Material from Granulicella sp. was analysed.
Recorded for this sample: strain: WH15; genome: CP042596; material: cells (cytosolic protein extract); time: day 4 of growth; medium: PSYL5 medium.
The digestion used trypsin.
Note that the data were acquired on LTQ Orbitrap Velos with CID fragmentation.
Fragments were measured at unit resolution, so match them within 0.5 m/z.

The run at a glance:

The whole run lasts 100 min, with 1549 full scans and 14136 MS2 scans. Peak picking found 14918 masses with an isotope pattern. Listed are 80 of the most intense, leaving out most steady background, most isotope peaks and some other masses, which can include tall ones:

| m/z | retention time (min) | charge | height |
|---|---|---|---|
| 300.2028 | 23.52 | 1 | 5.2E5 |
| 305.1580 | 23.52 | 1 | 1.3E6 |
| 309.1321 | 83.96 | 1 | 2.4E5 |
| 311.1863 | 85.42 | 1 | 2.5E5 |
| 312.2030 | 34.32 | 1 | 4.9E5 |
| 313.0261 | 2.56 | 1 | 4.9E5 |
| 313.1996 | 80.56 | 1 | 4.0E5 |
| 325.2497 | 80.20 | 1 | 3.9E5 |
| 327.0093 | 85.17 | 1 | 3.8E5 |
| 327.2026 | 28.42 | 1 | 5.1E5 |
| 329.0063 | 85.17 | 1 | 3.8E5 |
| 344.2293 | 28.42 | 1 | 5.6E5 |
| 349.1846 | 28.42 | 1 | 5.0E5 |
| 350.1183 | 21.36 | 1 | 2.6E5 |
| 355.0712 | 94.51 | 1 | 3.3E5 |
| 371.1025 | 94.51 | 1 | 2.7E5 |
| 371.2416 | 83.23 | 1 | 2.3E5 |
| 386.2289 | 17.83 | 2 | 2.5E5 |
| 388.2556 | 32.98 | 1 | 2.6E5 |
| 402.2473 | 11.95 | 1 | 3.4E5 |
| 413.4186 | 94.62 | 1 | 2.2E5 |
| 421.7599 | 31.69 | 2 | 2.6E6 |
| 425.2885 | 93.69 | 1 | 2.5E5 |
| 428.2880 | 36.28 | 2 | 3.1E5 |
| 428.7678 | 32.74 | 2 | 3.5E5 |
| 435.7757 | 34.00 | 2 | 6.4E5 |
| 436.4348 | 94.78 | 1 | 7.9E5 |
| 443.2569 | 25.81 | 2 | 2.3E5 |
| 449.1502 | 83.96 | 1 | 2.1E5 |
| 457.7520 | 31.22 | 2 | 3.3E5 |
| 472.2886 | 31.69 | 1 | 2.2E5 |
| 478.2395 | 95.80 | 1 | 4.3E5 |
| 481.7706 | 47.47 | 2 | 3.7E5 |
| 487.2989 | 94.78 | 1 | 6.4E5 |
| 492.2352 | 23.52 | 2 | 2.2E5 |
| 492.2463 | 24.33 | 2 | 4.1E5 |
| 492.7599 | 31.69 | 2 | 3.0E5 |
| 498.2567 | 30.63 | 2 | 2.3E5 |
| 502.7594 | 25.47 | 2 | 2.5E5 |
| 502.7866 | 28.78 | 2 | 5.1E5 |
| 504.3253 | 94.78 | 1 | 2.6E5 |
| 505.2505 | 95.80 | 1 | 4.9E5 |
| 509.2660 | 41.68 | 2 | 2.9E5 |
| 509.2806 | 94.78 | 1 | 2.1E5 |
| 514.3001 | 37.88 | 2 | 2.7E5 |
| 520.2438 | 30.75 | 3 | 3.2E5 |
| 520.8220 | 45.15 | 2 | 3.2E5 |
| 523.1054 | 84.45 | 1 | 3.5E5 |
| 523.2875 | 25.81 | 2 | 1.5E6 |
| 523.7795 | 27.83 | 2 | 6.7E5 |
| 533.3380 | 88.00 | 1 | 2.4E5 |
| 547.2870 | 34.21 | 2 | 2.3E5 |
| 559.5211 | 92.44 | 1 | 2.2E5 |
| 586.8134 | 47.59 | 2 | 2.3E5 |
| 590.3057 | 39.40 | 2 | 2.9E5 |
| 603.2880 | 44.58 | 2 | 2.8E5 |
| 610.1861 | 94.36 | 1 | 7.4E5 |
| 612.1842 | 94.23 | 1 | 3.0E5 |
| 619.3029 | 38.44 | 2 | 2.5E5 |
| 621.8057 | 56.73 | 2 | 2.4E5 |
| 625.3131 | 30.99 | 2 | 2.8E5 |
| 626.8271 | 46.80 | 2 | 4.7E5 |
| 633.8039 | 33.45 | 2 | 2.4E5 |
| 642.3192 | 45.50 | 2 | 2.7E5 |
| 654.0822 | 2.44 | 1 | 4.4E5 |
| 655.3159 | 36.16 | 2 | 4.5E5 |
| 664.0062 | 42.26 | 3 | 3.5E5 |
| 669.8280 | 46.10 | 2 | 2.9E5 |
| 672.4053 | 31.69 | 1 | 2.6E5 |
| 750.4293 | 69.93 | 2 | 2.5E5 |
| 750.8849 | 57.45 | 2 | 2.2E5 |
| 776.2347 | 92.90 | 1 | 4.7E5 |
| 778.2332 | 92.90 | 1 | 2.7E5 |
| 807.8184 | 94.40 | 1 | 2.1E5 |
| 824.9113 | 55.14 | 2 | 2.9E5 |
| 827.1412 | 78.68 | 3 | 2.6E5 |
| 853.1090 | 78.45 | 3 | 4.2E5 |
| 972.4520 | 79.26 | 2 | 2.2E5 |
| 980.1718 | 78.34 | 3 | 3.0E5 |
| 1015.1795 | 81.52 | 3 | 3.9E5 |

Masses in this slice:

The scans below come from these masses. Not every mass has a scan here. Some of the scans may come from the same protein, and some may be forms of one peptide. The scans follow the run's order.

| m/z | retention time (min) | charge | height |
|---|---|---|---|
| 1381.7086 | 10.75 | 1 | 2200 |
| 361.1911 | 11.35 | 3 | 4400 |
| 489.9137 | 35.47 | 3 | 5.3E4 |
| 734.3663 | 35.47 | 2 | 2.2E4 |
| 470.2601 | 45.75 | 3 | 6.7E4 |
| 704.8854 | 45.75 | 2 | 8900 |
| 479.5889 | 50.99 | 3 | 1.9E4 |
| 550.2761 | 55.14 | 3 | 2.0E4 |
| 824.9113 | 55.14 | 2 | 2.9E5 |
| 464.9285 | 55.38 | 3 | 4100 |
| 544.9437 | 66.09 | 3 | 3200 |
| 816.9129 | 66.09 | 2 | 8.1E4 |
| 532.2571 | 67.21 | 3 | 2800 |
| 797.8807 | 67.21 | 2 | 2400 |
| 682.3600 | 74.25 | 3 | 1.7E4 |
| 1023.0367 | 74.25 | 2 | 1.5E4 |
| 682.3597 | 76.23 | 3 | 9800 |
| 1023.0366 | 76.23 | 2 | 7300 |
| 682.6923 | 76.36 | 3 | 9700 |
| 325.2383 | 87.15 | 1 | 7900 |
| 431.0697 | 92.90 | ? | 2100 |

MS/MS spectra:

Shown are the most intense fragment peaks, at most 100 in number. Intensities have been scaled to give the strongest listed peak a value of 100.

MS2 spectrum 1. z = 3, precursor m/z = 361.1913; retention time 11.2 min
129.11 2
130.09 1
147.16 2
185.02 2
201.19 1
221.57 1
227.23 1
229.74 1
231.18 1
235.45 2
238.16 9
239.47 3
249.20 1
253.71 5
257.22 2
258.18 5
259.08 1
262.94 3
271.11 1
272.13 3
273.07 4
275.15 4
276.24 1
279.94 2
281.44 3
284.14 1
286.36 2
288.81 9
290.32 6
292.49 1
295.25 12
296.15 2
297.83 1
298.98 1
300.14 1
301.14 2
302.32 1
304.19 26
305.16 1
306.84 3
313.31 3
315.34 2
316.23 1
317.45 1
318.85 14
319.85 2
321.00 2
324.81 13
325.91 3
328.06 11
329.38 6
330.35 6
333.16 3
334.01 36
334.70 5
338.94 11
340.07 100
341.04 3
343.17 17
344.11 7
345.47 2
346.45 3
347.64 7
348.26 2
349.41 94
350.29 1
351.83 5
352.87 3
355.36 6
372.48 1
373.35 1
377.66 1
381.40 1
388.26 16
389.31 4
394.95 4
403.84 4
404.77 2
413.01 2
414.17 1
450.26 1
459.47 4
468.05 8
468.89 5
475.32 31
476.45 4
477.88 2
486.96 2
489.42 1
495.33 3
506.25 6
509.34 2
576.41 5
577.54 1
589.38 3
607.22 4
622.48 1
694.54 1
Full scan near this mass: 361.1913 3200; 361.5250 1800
Assigned peaks: y2+ 275.15, y3+ 388.26, y4+ 475.32, y4++ 238.16, y5+ 576.41, y5++ 288.81, y8++ 468.05, b4+ 506.25, b5+ 607.22, b5++ 304.19, b5-H2O++ 295.25, b6-H2O++ 338.94, a3+ 349.41, y3+ isotope 389.31, y4+ isotope 476.45, y5+ isotope 577.54
Best candidate: M(+15.99)KTETSLQK, very strong
Source protein: DNA-directed RNA polymerase subunit beta' (rpoC, A0A4Q0T5L3, Granulicella sibirica)

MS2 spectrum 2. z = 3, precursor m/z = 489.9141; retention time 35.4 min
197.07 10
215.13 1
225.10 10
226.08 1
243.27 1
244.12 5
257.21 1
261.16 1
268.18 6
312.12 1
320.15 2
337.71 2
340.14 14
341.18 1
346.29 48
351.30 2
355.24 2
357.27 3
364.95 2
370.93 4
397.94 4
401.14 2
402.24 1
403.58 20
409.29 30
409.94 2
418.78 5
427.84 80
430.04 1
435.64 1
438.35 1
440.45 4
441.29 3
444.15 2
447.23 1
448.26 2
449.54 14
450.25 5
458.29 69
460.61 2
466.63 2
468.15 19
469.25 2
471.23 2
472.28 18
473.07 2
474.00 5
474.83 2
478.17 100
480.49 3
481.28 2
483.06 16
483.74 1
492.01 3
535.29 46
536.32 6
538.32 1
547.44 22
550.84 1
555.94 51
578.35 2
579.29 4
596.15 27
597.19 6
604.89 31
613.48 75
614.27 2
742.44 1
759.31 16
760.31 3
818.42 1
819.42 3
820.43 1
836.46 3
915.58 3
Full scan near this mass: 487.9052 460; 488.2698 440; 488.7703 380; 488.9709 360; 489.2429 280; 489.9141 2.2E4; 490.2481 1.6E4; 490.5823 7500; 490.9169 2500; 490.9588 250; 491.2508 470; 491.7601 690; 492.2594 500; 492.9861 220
Assigned peaks: y5+ 535.29, y5++ 268.18, y6++ 346.29, y7++ 427.84, y8++ 492.01, y9++ 555.94, y10++ 613.48, y10+++ 409.29, y7-H2O+ 836.46, b2-H2O+ 225.10, b3-H2O+ 340.14, b4-H2O+ 468.15, b5-H2O+ 596.15, b6-H2O+ 759.31, y10-H2O+++ or y10-NH3+++ 403.58, b7-H2O++ or a4+ 458.29, y8-H2O++ or y8-NH3++ 483.06, y5+ isotope 536.32, b6-H2O+ isotope 760.31
Best candidate: ELDQQYRPSGFK, very strong
Source protein: DNA-directed RNA polymerase subunit beta' (rpoC, A0A4Q0T5L3, Granulicella sibirica)

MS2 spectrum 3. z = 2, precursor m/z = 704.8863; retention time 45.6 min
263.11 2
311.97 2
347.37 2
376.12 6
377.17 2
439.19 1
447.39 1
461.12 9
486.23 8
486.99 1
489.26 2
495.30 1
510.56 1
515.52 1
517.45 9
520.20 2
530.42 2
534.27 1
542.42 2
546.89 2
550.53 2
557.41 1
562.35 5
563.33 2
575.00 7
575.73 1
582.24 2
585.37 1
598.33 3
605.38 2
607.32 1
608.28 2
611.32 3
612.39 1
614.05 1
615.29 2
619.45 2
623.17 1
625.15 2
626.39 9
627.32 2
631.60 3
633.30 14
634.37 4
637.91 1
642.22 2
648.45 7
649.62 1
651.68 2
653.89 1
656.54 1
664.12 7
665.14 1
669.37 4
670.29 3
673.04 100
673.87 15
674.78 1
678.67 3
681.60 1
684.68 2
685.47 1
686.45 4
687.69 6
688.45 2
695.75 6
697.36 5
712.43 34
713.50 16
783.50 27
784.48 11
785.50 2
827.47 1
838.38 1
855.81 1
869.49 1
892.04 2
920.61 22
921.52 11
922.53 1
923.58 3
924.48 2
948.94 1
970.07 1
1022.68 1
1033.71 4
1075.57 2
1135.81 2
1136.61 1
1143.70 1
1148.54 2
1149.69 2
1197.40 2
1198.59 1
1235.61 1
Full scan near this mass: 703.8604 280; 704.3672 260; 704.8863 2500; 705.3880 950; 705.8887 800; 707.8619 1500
Assigned peaks: y4+ 486.23, y6+ 712.43, y7+ 783.50, y8+ 920.61, y9+ 1033.71, y9++ 517.45, y10+ 1148.54, y10++ 575.00, y11++ 648.45, b3+ 376.12, b4+ 489.26, b5+ 626.39, b6+ 697.36, b8+ 923.58, b5-H2O+ 608.28, a6+ 669.37, a4+ or y8++ 461.12, b3+ isotope 377.17, b5+ isotope 627.32, y6+ isotope 713.50, y7+ isotope 784.48, y8+ isotope 921.52, b8+ isotope 924.48, y10+ isotope 1149.69
Best candidate: LM(+15.99)DLHAPEVIVR, very strong
Source protein: DNA-directed RNA polymerase subunit beta' (rpoC, A0A4Q0T5L3, Granulicella sibirica)

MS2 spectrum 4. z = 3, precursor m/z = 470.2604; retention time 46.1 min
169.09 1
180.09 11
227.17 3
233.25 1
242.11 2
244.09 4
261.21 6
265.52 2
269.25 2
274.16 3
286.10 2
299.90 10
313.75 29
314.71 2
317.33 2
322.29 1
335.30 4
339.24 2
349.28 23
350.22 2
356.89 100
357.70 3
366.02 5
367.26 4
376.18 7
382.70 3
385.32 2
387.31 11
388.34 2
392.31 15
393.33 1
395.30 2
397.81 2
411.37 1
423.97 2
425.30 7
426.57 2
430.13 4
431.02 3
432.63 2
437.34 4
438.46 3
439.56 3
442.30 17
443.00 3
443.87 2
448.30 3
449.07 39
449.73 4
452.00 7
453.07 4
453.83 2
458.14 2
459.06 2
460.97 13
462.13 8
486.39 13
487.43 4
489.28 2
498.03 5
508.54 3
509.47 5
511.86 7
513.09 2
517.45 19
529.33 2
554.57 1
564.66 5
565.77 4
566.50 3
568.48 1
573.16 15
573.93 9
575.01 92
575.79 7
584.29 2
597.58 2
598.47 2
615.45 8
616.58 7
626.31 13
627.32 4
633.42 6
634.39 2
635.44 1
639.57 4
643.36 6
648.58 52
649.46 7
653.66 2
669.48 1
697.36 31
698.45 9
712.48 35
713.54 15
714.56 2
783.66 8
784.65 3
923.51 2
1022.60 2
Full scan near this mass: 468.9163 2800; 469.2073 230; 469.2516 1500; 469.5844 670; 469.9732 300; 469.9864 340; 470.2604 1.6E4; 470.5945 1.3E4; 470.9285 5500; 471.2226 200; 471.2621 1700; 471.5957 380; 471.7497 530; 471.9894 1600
Same neutral mass as scan 3, in a different charge state. Shared peaks include scan 3's b5+, b6+, b8+, y4+, y6+, y9++, y10++ and y11++.
Assigned peaks: y2+ 274.16, y3+ 387.31, y4+ 486.39, y5+ 615.45, y6+ 712.48, y6++ 356.89, y7++ 392.31, y8++ 460.97, y9++ 517.45, y10++ 575.01, y11++ 648.58, b2+ 261.21, b3+ 376.18, b5+ 626.31, b5++ 313.75, b6+ 697.36, b6++ 349.28, b8+ 923.51, b9++ 511.86, y3+ isotope 388.34, y4+ isotope 487.43, b5+ isotope 627.32, b6+ isotope 698.45, y6+ isotope 713.54
Best candidate: LM(+15.99)DLHAPEVIVR, very strong
Source protein: DNA-directed RNA polymerase subunit beta' (rpoC, A0A4Q0T5L3, Granulicella sibirica)

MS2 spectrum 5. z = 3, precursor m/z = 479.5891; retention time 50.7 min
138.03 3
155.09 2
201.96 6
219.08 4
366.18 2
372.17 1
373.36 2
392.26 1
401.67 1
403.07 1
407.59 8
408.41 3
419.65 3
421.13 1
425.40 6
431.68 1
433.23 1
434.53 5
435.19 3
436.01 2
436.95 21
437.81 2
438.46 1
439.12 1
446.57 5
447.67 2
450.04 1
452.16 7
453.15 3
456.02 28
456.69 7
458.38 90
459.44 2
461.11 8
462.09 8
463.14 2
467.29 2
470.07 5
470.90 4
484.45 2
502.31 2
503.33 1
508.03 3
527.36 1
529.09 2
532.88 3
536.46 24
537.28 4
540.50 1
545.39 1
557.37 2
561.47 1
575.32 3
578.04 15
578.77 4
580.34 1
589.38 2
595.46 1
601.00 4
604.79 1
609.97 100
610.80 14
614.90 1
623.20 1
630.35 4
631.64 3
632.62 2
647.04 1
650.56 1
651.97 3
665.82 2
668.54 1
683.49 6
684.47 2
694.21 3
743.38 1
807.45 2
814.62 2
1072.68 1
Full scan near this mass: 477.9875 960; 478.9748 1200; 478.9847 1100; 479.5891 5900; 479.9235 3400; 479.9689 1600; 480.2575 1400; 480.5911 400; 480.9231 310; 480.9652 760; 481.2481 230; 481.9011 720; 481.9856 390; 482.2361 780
Assigned peaks: y3+ 373.36, y5+ 630.35, y9++ 508.03, y10++ 536.46, y11++ 609.97, y12++ 683.49, y12+++ 456.02, b2+ 219.08, b3+ 366.18, b7+ 694.21, b8+ 807.45, b10++ 532.88, b11++ 589.38
Best candidate: AM(+15.99)M(+15.99)GAEAIKELLK, very strong
Source protein: DNA-directed RNA polymerase subunit beta' (rpoC, A0A4Q0T5L3, Granulicella sibirica)

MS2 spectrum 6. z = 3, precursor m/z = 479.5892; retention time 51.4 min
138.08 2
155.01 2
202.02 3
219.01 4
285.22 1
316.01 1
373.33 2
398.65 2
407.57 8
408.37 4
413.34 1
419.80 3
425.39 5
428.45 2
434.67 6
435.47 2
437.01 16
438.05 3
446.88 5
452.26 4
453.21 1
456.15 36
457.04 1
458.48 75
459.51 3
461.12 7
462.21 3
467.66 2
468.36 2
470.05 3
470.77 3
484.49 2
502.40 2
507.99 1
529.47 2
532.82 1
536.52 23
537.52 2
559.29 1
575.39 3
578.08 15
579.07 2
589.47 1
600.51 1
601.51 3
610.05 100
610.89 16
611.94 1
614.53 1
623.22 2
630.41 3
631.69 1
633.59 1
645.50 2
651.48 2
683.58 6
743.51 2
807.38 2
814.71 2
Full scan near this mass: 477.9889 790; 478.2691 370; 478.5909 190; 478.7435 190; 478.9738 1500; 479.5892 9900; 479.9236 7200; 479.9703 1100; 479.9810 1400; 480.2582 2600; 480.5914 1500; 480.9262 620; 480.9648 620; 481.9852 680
Same precursor as scan 5. Recurring here: that scan's b2+, y5+, y10++, y11++, y12++ and y12+++.
Assigned peaks: y4+ 502.40, y5+ 630.41, y6+ 743.51, y10++ 536.52, y11++ 610.05, y12++ 683.58, y12+++ 456.15, b2+ 219.01
Best candidate: AM(+15.99)M(+15.99)GAEAIKELLK, very strong
Source protein: DNA-directed RNA polymerase subunit beta' (rpoC, A0A4Q0T5L3, Granulicella sibirica)

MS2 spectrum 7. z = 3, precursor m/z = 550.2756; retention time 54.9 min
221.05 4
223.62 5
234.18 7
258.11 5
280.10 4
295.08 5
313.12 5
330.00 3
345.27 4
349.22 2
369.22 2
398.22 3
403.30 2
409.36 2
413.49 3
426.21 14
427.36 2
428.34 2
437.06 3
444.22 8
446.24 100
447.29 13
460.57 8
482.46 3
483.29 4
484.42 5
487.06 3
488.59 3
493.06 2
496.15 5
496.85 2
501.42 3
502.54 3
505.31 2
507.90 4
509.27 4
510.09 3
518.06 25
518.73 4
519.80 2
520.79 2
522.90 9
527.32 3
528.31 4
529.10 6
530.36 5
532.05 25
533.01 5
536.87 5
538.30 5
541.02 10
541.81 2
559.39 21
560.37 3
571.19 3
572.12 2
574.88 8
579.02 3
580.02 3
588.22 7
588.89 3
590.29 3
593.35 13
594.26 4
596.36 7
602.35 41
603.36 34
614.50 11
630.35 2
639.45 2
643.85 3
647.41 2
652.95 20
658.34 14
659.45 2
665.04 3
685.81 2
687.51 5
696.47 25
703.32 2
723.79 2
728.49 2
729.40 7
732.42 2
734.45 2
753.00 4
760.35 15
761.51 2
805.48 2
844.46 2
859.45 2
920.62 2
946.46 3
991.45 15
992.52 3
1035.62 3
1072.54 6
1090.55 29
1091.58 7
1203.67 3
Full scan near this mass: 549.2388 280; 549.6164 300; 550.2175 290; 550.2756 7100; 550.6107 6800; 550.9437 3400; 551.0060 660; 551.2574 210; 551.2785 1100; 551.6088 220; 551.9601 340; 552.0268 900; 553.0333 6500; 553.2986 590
Assigned peaks: y2+ 234.18, y3+ 349.22, y4+ 446.24, y5+ 559.39, y6+ 658.34, y7+ 805.48, y9++ 518.06, y10++ 574.88, y12++ 652.95, y13++ 696.47, y14++ 753.00, b3+ 258.11, b4+ 345.27, b5+ 444.22, b7+ 614.50, b8+ 729.40, b9+ 844.46, b10+ 991.45, b11+ 1090.55, b12+ 1203.67, b12++ 602.35, b5-H2O+ 426.21, b6-H2O+ 483.29, b7-H2O+ 596.36, b11-H2O+ 1072.54, b12-H2O++ 593.35, b5-H2O+ isotope 427.36, y4+ isotope 447.29, y5+ isotope 560.37, y6+ isotope 659.45, b10+ isotope 992.52, b11+ isotope 1091.58
Best candidate: SGLSVGLDDM(+15.99)VIPDSK, very strong
Source protein: DNA-directed RNA polymerase subunit beta' (rpoC, A0A4Q0T5L3, Granulicella sibirica)

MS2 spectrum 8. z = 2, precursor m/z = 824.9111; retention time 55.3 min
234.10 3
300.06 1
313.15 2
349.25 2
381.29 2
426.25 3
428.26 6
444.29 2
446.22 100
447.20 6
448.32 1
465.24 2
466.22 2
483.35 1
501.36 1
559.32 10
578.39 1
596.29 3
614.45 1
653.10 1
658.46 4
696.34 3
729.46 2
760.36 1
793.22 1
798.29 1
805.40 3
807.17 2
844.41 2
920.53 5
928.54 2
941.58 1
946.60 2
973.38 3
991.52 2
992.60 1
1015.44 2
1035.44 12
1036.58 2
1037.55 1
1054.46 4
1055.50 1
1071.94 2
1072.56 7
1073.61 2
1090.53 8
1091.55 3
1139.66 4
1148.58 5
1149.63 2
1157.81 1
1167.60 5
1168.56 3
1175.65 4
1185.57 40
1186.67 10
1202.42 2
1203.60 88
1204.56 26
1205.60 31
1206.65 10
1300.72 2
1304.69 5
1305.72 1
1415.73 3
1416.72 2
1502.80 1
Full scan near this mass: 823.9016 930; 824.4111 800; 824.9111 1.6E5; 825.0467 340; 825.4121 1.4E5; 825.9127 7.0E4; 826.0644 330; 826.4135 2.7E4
Same neutral mass as scan 7, in a different charge state and at about the same time. Recurring here: that scan's b12+, y2+, y3+, y4+, y5+, y6+, y7+ and y13++.
Assigned peaks: y2+ 234.10, y3+ 349.25, y4+ 446.22, y5+ 559.32, y6+ 658.46, y7+ 805.40, y8+ 920.53, y9+ 1035.44, y10+ 1148.58, y11+ 1205.60, y12+ 1304.69, y13++ 696.34, b5+ 444.29, b9+ 844.41, b10+ 991.52, b11+ 1090.53, b12+ 1203.60, b14+ 1415.73, y4-H2O+ 428.26, b5-H2O+ 426.25, b7-H2O+ 596.29, b10-H2O+ 973.38, b11-H2O+ 1072.56, b12-H2O+ 1185.57, a12+ 1175.65, y4+ isotope 447.20, b10+ isotope 992.60, y9+ isotope 1036.58, b11-H2O+ isotope 1073.61, b11+ isotope 1091.55, y10+ isotope 1149.63, b12-H2O+ isotope 1186.67, b12+ isotope 1204.56, y11+ isotope 1206.65, y12+ isotope 1305.72, b14+ isotope 1416.72
Best candidate: SGLSVGLDDM(+15.99)VIPDSK, very strong
Source protein: DNA-directed RNA polymerase subunit beta' (rpoC, A0A4Q0T5L3, Granulicella sibirica)

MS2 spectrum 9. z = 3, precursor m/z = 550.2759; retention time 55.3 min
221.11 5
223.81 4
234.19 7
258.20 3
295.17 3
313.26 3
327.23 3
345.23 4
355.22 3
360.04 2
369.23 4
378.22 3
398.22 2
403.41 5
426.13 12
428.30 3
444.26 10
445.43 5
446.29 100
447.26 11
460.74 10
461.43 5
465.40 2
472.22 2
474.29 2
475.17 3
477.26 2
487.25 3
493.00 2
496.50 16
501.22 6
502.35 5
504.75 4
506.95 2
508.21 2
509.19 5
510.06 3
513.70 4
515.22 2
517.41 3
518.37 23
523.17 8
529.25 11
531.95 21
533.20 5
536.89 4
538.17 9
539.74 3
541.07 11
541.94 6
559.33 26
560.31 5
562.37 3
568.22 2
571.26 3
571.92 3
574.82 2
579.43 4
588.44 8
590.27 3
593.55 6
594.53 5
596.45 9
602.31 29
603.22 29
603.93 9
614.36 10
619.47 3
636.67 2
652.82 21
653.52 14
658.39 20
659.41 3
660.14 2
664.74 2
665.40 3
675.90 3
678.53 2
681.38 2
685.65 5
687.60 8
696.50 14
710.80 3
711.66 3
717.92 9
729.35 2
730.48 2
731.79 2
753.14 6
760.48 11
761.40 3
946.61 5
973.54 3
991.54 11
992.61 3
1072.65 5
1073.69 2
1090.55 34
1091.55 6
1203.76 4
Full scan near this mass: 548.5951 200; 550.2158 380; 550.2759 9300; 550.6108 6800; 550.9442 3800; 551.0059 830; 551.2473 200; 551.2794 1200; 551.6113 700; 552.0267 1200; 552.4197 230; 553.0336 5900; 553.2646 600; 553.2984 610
Same precursor as scan 7 and at about the same time. Recurring here: scan 7's y2+, y4+, y5+, y6+, y9++, y10++, y12++ and y13++.
Assigned peaks: y2+ 234.19, y4+ 446.29, y5+ 559.33, y6+ 658.39, y8++ 460.74, y9++ 518.37, y10++ 574.82, y12++ 652.82, y13++ 696.50, b3+ 258.20, b4+ 345.23, b5+ 444.26, b6+ 501.22, b7+ 614.36, b8+ 729.35, b10+ 991.54, b10++ 496.50, b11+ 1090.55, b12++ 602.31, b4-H2O+ 327.23, b7-H2O+ 596.45, y4+ isotope 447.26, y5+ isotope 560.31, y6+ isotope 659.41, b10+ isotope 992.61, b11+ isotope 1091.55
Best candidate: SGLSVGLDDM(+15.99)VIPDSK, very strong
Source protein: DNA-directed RNA polymerase subunit beta' (rpoC, A0A4Q0T5L3, Granulicella sibirica)

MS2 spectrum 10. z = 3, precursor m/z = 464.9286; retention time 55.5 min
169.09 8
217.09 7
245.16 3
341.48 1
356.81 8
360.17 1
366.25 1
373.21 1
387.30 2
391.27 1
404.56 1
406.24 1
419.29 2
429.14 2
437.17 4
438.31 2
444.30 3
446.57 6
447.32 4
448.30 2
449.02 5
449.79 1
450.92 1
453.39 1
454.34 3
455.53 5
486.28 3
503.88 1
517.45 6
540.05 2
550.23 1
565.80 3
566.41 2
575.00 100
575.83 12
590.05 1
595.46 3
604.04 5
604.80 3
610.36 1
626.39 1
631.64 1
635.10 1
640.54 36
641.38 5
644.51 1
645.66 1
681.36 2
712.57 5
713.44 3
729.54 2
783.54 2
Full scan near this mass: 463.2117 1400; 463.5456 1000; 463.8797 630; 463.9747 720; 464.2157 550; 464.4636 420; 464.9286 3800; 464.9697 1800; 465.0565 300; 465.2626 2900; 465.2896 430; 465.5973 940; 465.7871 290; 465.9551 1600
Compared with scan 3, this peptide measures about 15.99 Da lighter. Shared peaks include that scan's y4+, y6+, y7+, y9++ and y10++. Shifted by that mass, divided by the ion's charge: scan 3's b6+ to 681.36, y11++ to 640.54.
Assigned peaks: y3+ 387.30, y4+ 486.28, y6+ 712.57, y6++ 356.81, y7+ 783.54, y9++ 517.45, y10++ 575.00, y11++ 640.54, b2+ 245.16, b6+ 681.36, b8++ 454.34, a2+ 217.09, y6+ isotope 713.44
Best candidate: LMDLHAPEVIVR, very strong
Source protein: DNA-directed RNA polymerase subunit beta' (rpoC, A0A4Q0T5L3, Granulicella sibirica)

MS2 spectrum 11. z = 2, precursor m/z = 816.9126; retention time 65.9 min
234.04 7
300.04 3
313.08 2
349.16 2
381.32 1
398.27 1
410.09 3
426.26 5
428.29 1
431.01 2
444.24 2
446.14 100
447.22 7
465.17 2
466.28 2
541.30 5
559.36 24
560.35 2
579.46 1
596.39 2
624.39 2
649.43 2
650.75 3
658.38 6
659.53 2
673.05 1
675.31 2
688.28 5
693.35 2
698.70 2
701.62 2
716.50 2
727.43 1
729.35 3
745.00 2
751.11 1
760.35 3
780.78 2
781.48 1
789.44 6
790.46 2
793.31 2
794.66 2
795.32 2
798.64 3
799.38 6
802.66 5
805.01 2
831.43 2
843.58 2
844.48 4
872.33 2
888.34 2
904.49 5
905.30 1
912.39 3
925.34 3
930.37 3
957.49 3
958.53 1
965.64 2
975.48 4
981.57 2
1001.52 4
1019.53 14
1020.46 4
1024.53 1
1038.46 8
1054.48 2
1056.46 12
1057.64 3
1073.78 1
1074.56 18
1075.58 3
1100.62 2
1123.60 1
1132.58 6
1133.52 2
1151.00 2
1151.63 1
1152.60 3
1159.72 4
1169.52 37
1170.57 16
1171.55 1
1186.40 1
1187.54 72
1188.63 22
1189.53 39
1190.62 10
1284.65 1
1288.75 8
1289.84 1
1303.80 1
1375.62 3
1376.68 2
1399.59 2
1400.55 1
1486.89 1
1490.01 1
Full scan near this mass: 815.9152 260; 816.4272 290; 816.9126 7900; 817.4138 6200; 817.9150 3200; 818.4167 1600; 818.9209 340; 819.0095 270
Compared with scan 7, the neutral mass is about 15.99 Da lighter. Recurring here: that scan's b8+, b9+, y2+, y4+, y5+ and y6+. Shifted by that mass, divided by the ion's charge: that scan's b10+ to 975.48, b11+ to 1074.56, b12+ to 1187.54, y7+ to 789.44, y13++ to 688.28.
Assigned peaks: y2+ 234.04, y4+ 446.14, y5+ 559.36, y6+ 658.38, y7+ 789.44, y8+ 904.49, y9+ 1019.53, y10+ 1132.58, y11+ 1189.53, y12+ 1288.75, y13+ 1375.62, y13++ 688.28, b8+ 729.35, b9+ 844.48, b10+ 975.48, b11+ 1074.56, b12+ 1187.54, b14+ 1399.59, y5-H2O+ 541.30, y9-H2O+ 1001.52, b5-H2O+ 426.26, b7-H2O+ 596.39, b10-H2O+ 957.49, b11-H2O+ 1056.46, b12-H2O+ 1169.52, a12+ 1159.72, y4+ isotope 447.22, y5+ isotope 560.35, y6+ isotope 659.53, y7+ isotope 790.46, y8+ isotope 905.30, b10-H2O+ isotope 958.53, y9+ isotope 1020.46, b11-H2O+ isotope 1057.64, b11+ isotope 1075.58, y10+ isotope 1133.52, b12-H2O+ isotope 1170.57, b12+ isotope 1188.63, y11+ isotope 1190.62, y12+ isotope 1289.84, y13+ isotope 1376.68, b14+ isotope 1400.55
Best candidate: SGLSVGLDDMVIPDSK, very strong
Source protein: DNA-directed RNA polymerase subunit beta' (rpoC, A0A4Q0T5L3, Granulicella sibirica)

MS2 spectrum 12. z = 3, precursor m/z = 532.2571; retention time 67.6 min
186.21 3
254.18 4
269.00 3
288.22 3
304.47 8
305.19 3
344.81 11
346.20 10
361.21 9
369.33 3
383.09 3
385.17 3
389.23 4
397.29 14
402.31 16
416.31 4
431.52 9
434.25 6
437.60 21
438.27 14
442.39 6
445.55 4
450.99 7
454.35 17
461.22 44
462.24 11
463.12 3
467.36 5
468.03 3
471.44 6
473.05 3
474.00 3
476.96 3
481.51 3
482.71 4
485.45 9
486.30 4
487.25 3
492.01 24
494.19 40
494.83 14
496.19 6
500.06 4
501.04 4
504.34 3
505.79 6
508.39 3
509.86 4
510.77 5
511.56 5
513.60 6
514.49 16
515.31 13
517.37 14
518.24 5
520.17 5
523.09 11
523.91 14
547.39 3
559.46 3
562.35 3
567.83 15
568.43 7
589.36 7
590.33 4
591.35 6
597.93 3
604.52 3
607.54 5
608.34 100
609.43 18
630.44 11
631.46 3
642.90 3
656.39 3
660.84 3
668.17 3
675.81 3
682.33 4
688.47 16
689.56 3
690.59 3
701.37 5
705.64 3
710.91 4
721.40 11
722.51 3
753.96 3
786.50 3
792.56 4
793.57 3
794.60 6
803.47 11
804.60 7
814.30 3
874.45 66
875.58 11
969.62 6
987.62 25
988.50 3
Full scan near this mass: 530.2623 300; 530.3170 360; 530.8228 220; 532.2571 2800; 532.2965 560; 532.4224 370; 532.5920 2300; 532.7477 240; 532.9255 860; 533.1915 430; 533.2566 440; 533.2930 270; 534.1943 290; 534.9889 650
Assigned peaks: y3+ 346.20, y4+ 461.22, y5+ 608.34, y6+ 721.40, y8++ 454.35, b3+ 389.23, b5+ 589.36, b6+ 688.47, b6++ 344.81, b7+ 803.47, b7++ 402.31, b8+ 874.45, b9+ 987.62, b9++ 494.19, b10++ 567.83, b9-H2O++ 485.45, a3+ or y6++ 361.21, y4+ isotope 462.24, y5+ isotope 609.43, b6+ isotope 689.56, y6+ isotope 722.51, b7+ isotope 804.60, b8+ isotope 875.58
Best candidate: M(+15.99)LQEAVDALFDNGR, very strong
Source protein: DNA-directed RNA polymerase subunit beta' (rpoC, A0A4Q0T5L3, Granulicella sibirica)

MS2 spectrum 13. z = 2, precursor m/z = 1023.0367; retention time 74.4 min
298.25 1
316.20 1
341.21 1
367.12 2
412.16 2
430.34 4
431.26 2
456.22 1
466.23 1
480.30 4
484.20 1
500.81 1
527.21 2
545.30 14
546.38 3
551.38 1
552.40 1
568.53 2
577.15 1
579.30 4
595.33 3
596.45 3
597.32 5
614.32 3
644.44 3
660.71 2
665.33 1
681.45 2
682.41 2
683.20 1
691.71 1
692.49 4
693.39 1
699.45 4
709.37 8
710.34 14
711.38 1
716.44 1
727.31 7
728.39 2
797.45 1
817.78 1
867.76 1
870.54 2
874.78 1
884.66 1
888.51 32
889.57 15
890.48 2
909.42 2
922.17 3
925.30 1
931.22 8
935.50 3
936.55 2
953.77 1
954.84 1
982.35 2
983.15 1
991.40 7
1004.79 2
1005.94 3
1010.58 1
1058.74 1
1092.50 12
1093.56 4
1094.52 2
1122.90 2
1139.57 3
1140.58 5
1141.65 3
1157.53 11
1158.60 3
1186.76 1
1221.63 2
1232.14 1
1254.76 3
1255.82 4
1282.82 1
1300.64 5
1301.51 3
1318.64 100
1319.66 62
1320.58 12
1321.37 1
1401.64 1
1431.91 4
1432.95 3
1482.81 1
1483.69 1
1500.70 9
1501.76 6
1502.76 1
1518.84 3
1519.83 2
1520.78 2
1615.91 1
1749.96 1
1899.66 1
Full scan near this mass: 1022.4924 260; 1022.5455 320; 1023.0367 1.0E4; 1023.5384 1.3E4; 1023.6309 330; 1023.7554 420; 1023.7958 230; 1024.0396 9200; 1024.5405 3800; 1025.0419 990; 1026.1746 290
Assigned peaks: y4+ 430.34, y5+ 545.30, y6+ 644.44, y10+ 1092.50, y12+ 1318.64, y13+ 1431.91, y14+ 1518.84, y17++ 931.22, b4+ 412.16, b6+ 614.32, b7+ 727.31, b14+ 1500.70, y12-H2O+ 1300.64, b6-H2O+ 596.45, b6-NH3+ 597.32, b7-H2O+ 709.37, b7-NH3+ 710.34, b9-H2O+ 935.50, a7+ 699.45, y4+ isotope 431.26, y5+ isotope 546.38, b7-NH3+ isotope 711.38, b7+ isotope 728.39, y10+ isotope 1093.56, y12-H2O+ isotope 1301.51, y12+ isotope 1319.66, y13+ isotope 1432.95, y14+ isotope 1519.83
Best candidate: AILNDSLPEGMPYVN(+0.98)GLLK, very strong
Source protein: DNA-directed RNA polymerase subunit beta' (rpoC, A0A4Q0T5L3, Granulicella sibirica)

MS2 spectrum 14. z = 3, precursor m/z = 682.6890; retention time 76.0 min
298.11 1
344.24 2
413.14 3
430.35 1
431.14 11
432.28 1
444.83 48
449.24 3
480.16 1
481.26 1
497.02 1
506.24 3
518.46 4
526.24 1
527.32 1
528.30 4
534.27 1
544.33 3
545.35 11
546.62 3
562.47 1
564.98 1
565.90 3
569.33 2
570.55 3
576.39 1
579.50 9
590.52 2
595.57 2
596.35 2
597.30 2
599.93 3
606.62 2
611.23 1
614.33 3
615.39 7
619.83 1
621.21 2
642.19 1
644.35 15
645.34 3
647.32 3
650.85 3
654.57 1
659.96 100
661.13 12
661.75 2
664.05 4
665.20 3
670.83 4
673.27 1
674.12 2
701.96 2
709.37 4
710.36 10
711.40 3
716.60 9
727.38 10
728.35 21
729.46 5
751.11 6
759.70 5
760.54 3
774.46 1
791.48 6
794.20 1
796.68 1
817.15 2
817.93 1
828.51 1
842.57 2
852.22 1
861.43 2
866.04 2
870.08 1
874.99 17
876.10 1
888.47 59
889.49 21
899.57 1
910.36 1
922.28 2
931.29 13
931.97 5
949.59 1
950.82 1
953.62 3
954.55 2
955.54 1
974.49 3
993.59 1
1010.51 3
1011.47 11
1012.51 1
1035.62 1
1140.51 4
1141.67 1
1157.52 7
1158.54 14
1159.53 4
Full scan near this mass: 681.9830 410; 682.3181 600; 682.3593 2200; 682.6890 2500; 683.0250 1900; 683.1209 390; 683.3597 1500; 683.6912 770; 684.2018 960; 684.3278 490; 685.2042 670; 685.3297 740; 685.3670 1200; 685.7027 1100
Compared with scan 13, this peptide measures about 0.99 Da heavier. Shared peaks include scan 13's y5+, y6+ and y17++.
Assigned peaks: y5+ 545.35, y6+ 644.35, y9++ 518.46, y12++ 659.96, y13++ 716.60, y16++ 874.99, y17++ 931.29, b6+ 615.39, b7+ 728.35, b10+ 1011.47, b10++ 506.24, b6-H2O+ 597.30, b7-H2O+ 710.36, y6+ isotope 645.34, b7+ isotope 729.46, b10+ isotope 1012.51
Best candidate: AILN(+0.98)DSLPEGMPYVN(+0.98)GLLK, strong
Source protein: DNA-directed RNA polymerase subunit beta' (rpoC, A0A4Q0T5L3, Granulicella sibirica)

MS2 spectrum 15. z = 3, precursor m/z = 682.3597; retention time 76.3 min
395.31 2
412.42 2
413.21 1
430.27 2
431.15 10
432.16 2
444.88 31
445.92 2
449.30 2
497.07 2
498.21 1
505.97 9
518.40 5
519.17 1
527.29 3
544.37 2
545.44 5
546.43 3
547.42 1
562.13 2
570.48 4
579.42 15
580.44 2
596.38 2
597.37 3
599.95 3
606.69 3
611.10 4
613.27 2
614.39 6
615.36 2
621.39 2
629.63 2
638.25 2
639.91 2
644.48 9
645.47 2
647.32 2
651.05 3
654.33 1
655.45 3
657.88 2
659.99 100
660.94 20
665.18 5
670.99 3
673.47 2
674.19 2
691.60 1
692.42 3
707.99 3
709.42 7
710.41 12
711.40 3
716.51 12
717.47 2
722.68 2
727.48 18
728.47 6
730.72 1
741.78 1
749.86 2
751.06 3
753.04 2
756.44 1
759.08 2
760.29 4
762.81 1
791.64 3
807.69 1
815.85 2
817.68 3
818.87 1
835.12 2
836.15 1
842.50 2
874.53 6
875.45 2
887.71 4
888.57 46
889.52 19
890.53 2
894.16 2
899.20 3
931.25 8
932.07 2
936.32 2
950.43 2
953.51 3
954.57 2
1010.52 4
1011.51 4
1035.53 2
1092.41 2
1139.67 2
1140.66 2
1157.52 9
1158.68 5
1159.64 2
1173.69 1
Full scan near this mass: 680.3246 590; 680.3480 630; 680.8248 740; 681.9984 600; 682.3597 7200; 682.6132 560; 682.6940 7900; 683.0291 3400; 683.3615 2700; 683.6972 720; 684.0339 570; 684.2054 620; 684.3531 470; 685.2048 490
Same neutral mass as scan 13, at another charge, but 2 min later. The peaks in common include that scan's b6+, b7+, y5+, y6+ and y17++.
Assigned peaks: y5+ 545.44, y6+ 644.48, y9++ 518.40, y12++ 659.99, y13++ 716.51, y16++ 874.53, y17++ 931.25, b6+ 614.39, b7+ 727.48, b9+ 953.51, b10+ 1010.52, b10++ 505.97, b6-NH3+ 597.37, b7-H2O+ 709.42, b7-NH3+ 710.41, b6+ isotope 615.36, y6+ isotope 645.47, b7-NH3+ isotope 711.40, b7+ isotope 728.47, b9+ isotope 954.57
Best candidate: AILNDSLPEGMPYVN(+0.98)GLLK, strong
Source protein: DNA-directed RNA polymerase subunit beta' (rpoC, A0A4Q0T5L3, Granulicella sibirica)

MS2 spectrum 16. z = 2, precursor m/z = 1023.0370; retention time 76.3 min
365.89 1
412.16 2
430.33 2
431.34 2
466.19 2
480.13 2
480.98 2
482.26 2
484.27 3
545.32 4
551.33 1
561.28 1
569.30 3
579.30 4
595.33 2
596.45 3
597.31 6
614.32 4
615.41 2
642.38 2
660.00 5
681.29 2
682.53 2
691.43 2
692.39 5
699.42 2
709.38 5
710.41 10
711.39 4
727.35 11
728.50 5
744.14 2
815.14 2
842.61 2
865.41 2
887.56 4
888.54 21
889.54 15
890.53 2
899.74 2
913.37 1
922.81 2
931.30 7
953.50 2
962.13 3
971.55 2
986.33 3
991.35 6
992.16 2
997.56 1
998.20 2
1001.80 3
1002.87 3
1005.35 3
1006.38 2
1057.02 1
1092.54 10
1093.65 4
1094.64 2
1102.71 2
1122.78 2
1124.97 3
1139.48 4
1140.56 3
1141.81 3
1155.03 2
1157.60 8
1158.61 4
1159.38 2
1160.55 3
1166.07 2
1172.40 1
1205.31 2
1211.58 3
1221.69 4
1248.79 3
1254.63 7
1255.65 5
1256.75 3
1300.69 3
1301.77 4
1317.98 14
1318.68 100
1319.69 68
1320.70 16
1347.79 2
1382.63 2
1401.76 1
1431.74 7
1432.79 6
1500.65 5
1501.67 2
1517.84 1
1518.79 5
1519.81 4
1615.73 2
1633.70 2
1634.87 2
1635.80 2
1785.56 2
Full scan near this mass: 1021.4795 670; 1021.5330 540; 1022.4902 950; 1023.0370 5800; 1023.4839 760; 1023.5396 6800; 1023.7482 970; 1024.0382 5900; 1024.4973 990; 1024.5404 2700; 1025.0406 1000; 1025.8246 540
Same precursor as scan 13, but 2 min later. Recurring here: scan 13's b7+, b14+, y4+, y5+, y10+, y12+, y13+ and y14+.
Assigned peaks: y4+ 430.33, y5+ 545.32, y10+ 1092.54, y12+ 1318.68, y12++ 660.00, y13+ 1431.74, y14+ 1518.79, y15+ 1633.70, b6+ 614.32, b7+ 727.35, b9+ 953.50, b14+ 1500.65, y8-NH3+ 887.56, y12-H2O+ 1300.69, b6-NH3+ 597.31, b7-H2O+ 709.38, b7-NH3+ 710.41, b6+ isotope 615.41, b7-NH3+ isotope 711.39, b7+ isotope 728.50, y10+ isotope 1093.65, y12+ isotope 1319.69, y13+ isotope 1432.79, y14+ isotope 1519.81, y15+ isotope 1634.87
Best candidate: AILNDSLPEGMPYVN(+0.98)GLLK, very strong
Source protein: DNA-directed RNA polymerase subunit beta' (rpoC, A0A4Q0T5L3, Granulicella sibirica)

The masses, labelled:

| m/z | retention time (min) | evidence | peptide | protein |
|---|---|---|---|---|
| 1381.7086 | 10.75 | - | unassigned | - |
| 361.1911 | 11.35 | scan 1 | M(+15.99)KTETSLQK | rpoC |
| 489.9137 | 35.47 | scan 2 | ELDQQYRPSGFK | rpoC |
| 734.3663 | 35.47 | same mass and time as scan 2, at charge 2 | ELDQQYRPSGFK | rpoC |
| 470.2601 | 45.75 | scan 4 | LM(+15.99)DLHAPEVIVR | rpoC |
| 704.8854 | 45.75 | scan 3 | LM(+15.99)DLHAPEVIVR | rpoC |
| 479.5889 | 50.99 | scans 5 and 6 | AM(+15.99)M(+15.99)GAEAIKELLK | rpoC |
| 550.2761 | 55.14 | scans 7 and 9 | SGLSVGLDDM(+15.99)VIPDSK | rpoC |
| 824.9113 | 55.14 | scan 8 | SGLSVGLDDM(+15.99)VIPDSK | rpoC |
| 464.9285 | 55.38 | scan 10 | LMDLHAPEVIVR | rpoC |
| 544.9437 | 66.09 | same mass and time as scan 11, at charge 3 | SGLSVGLDDMVIPDSK | rpoC |
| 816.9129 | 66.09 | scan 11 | SGLSVGLDDMVIPDSK | rpoC |
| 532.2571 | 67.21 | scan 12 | M(+15.99)LQEAVDALFDNGR | rpoC |
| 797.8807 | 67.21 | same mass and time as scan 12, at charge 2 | M(+15.99)LQEAVDALFDNGR | rpoC |
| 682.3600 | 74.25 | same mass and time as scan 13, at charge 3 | AILNDSLPEGMPYVN(+0.98)GLLK | rpoC |
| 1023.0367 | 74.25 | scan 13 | AILNDSLPEGMPYVN(+0.98)GLLK | rpoC |
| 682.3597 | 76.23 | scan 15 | AILNDSLPEGMPYVN(+0.98)GLLK | rpoC |
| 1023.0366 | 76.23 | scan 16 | AILNDSLPEGMPYVN(+0.98)GLLK | rpoC |
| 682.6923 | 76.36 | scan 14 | AILN(+0.98)DSLPEGMPYVN(+0.98)GLLK | rpoC |
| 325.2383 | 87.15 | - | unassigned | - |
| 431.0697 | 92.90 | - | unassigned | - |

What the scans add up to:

- Scans 1, 2, 3, 4, 5, 6, 7, 8, 9, 10, 11, 12, 13, 14, 15 and 16: 7 peptides of DNA-directed RNA polymerase subunit beta' (rpoC, A0A4Q0T5L3, Granulicella sibirica). These scans cover residues 167-191, 206-214, 283-294, 299-312, 589-607 and 645-660 of its 1396 residues.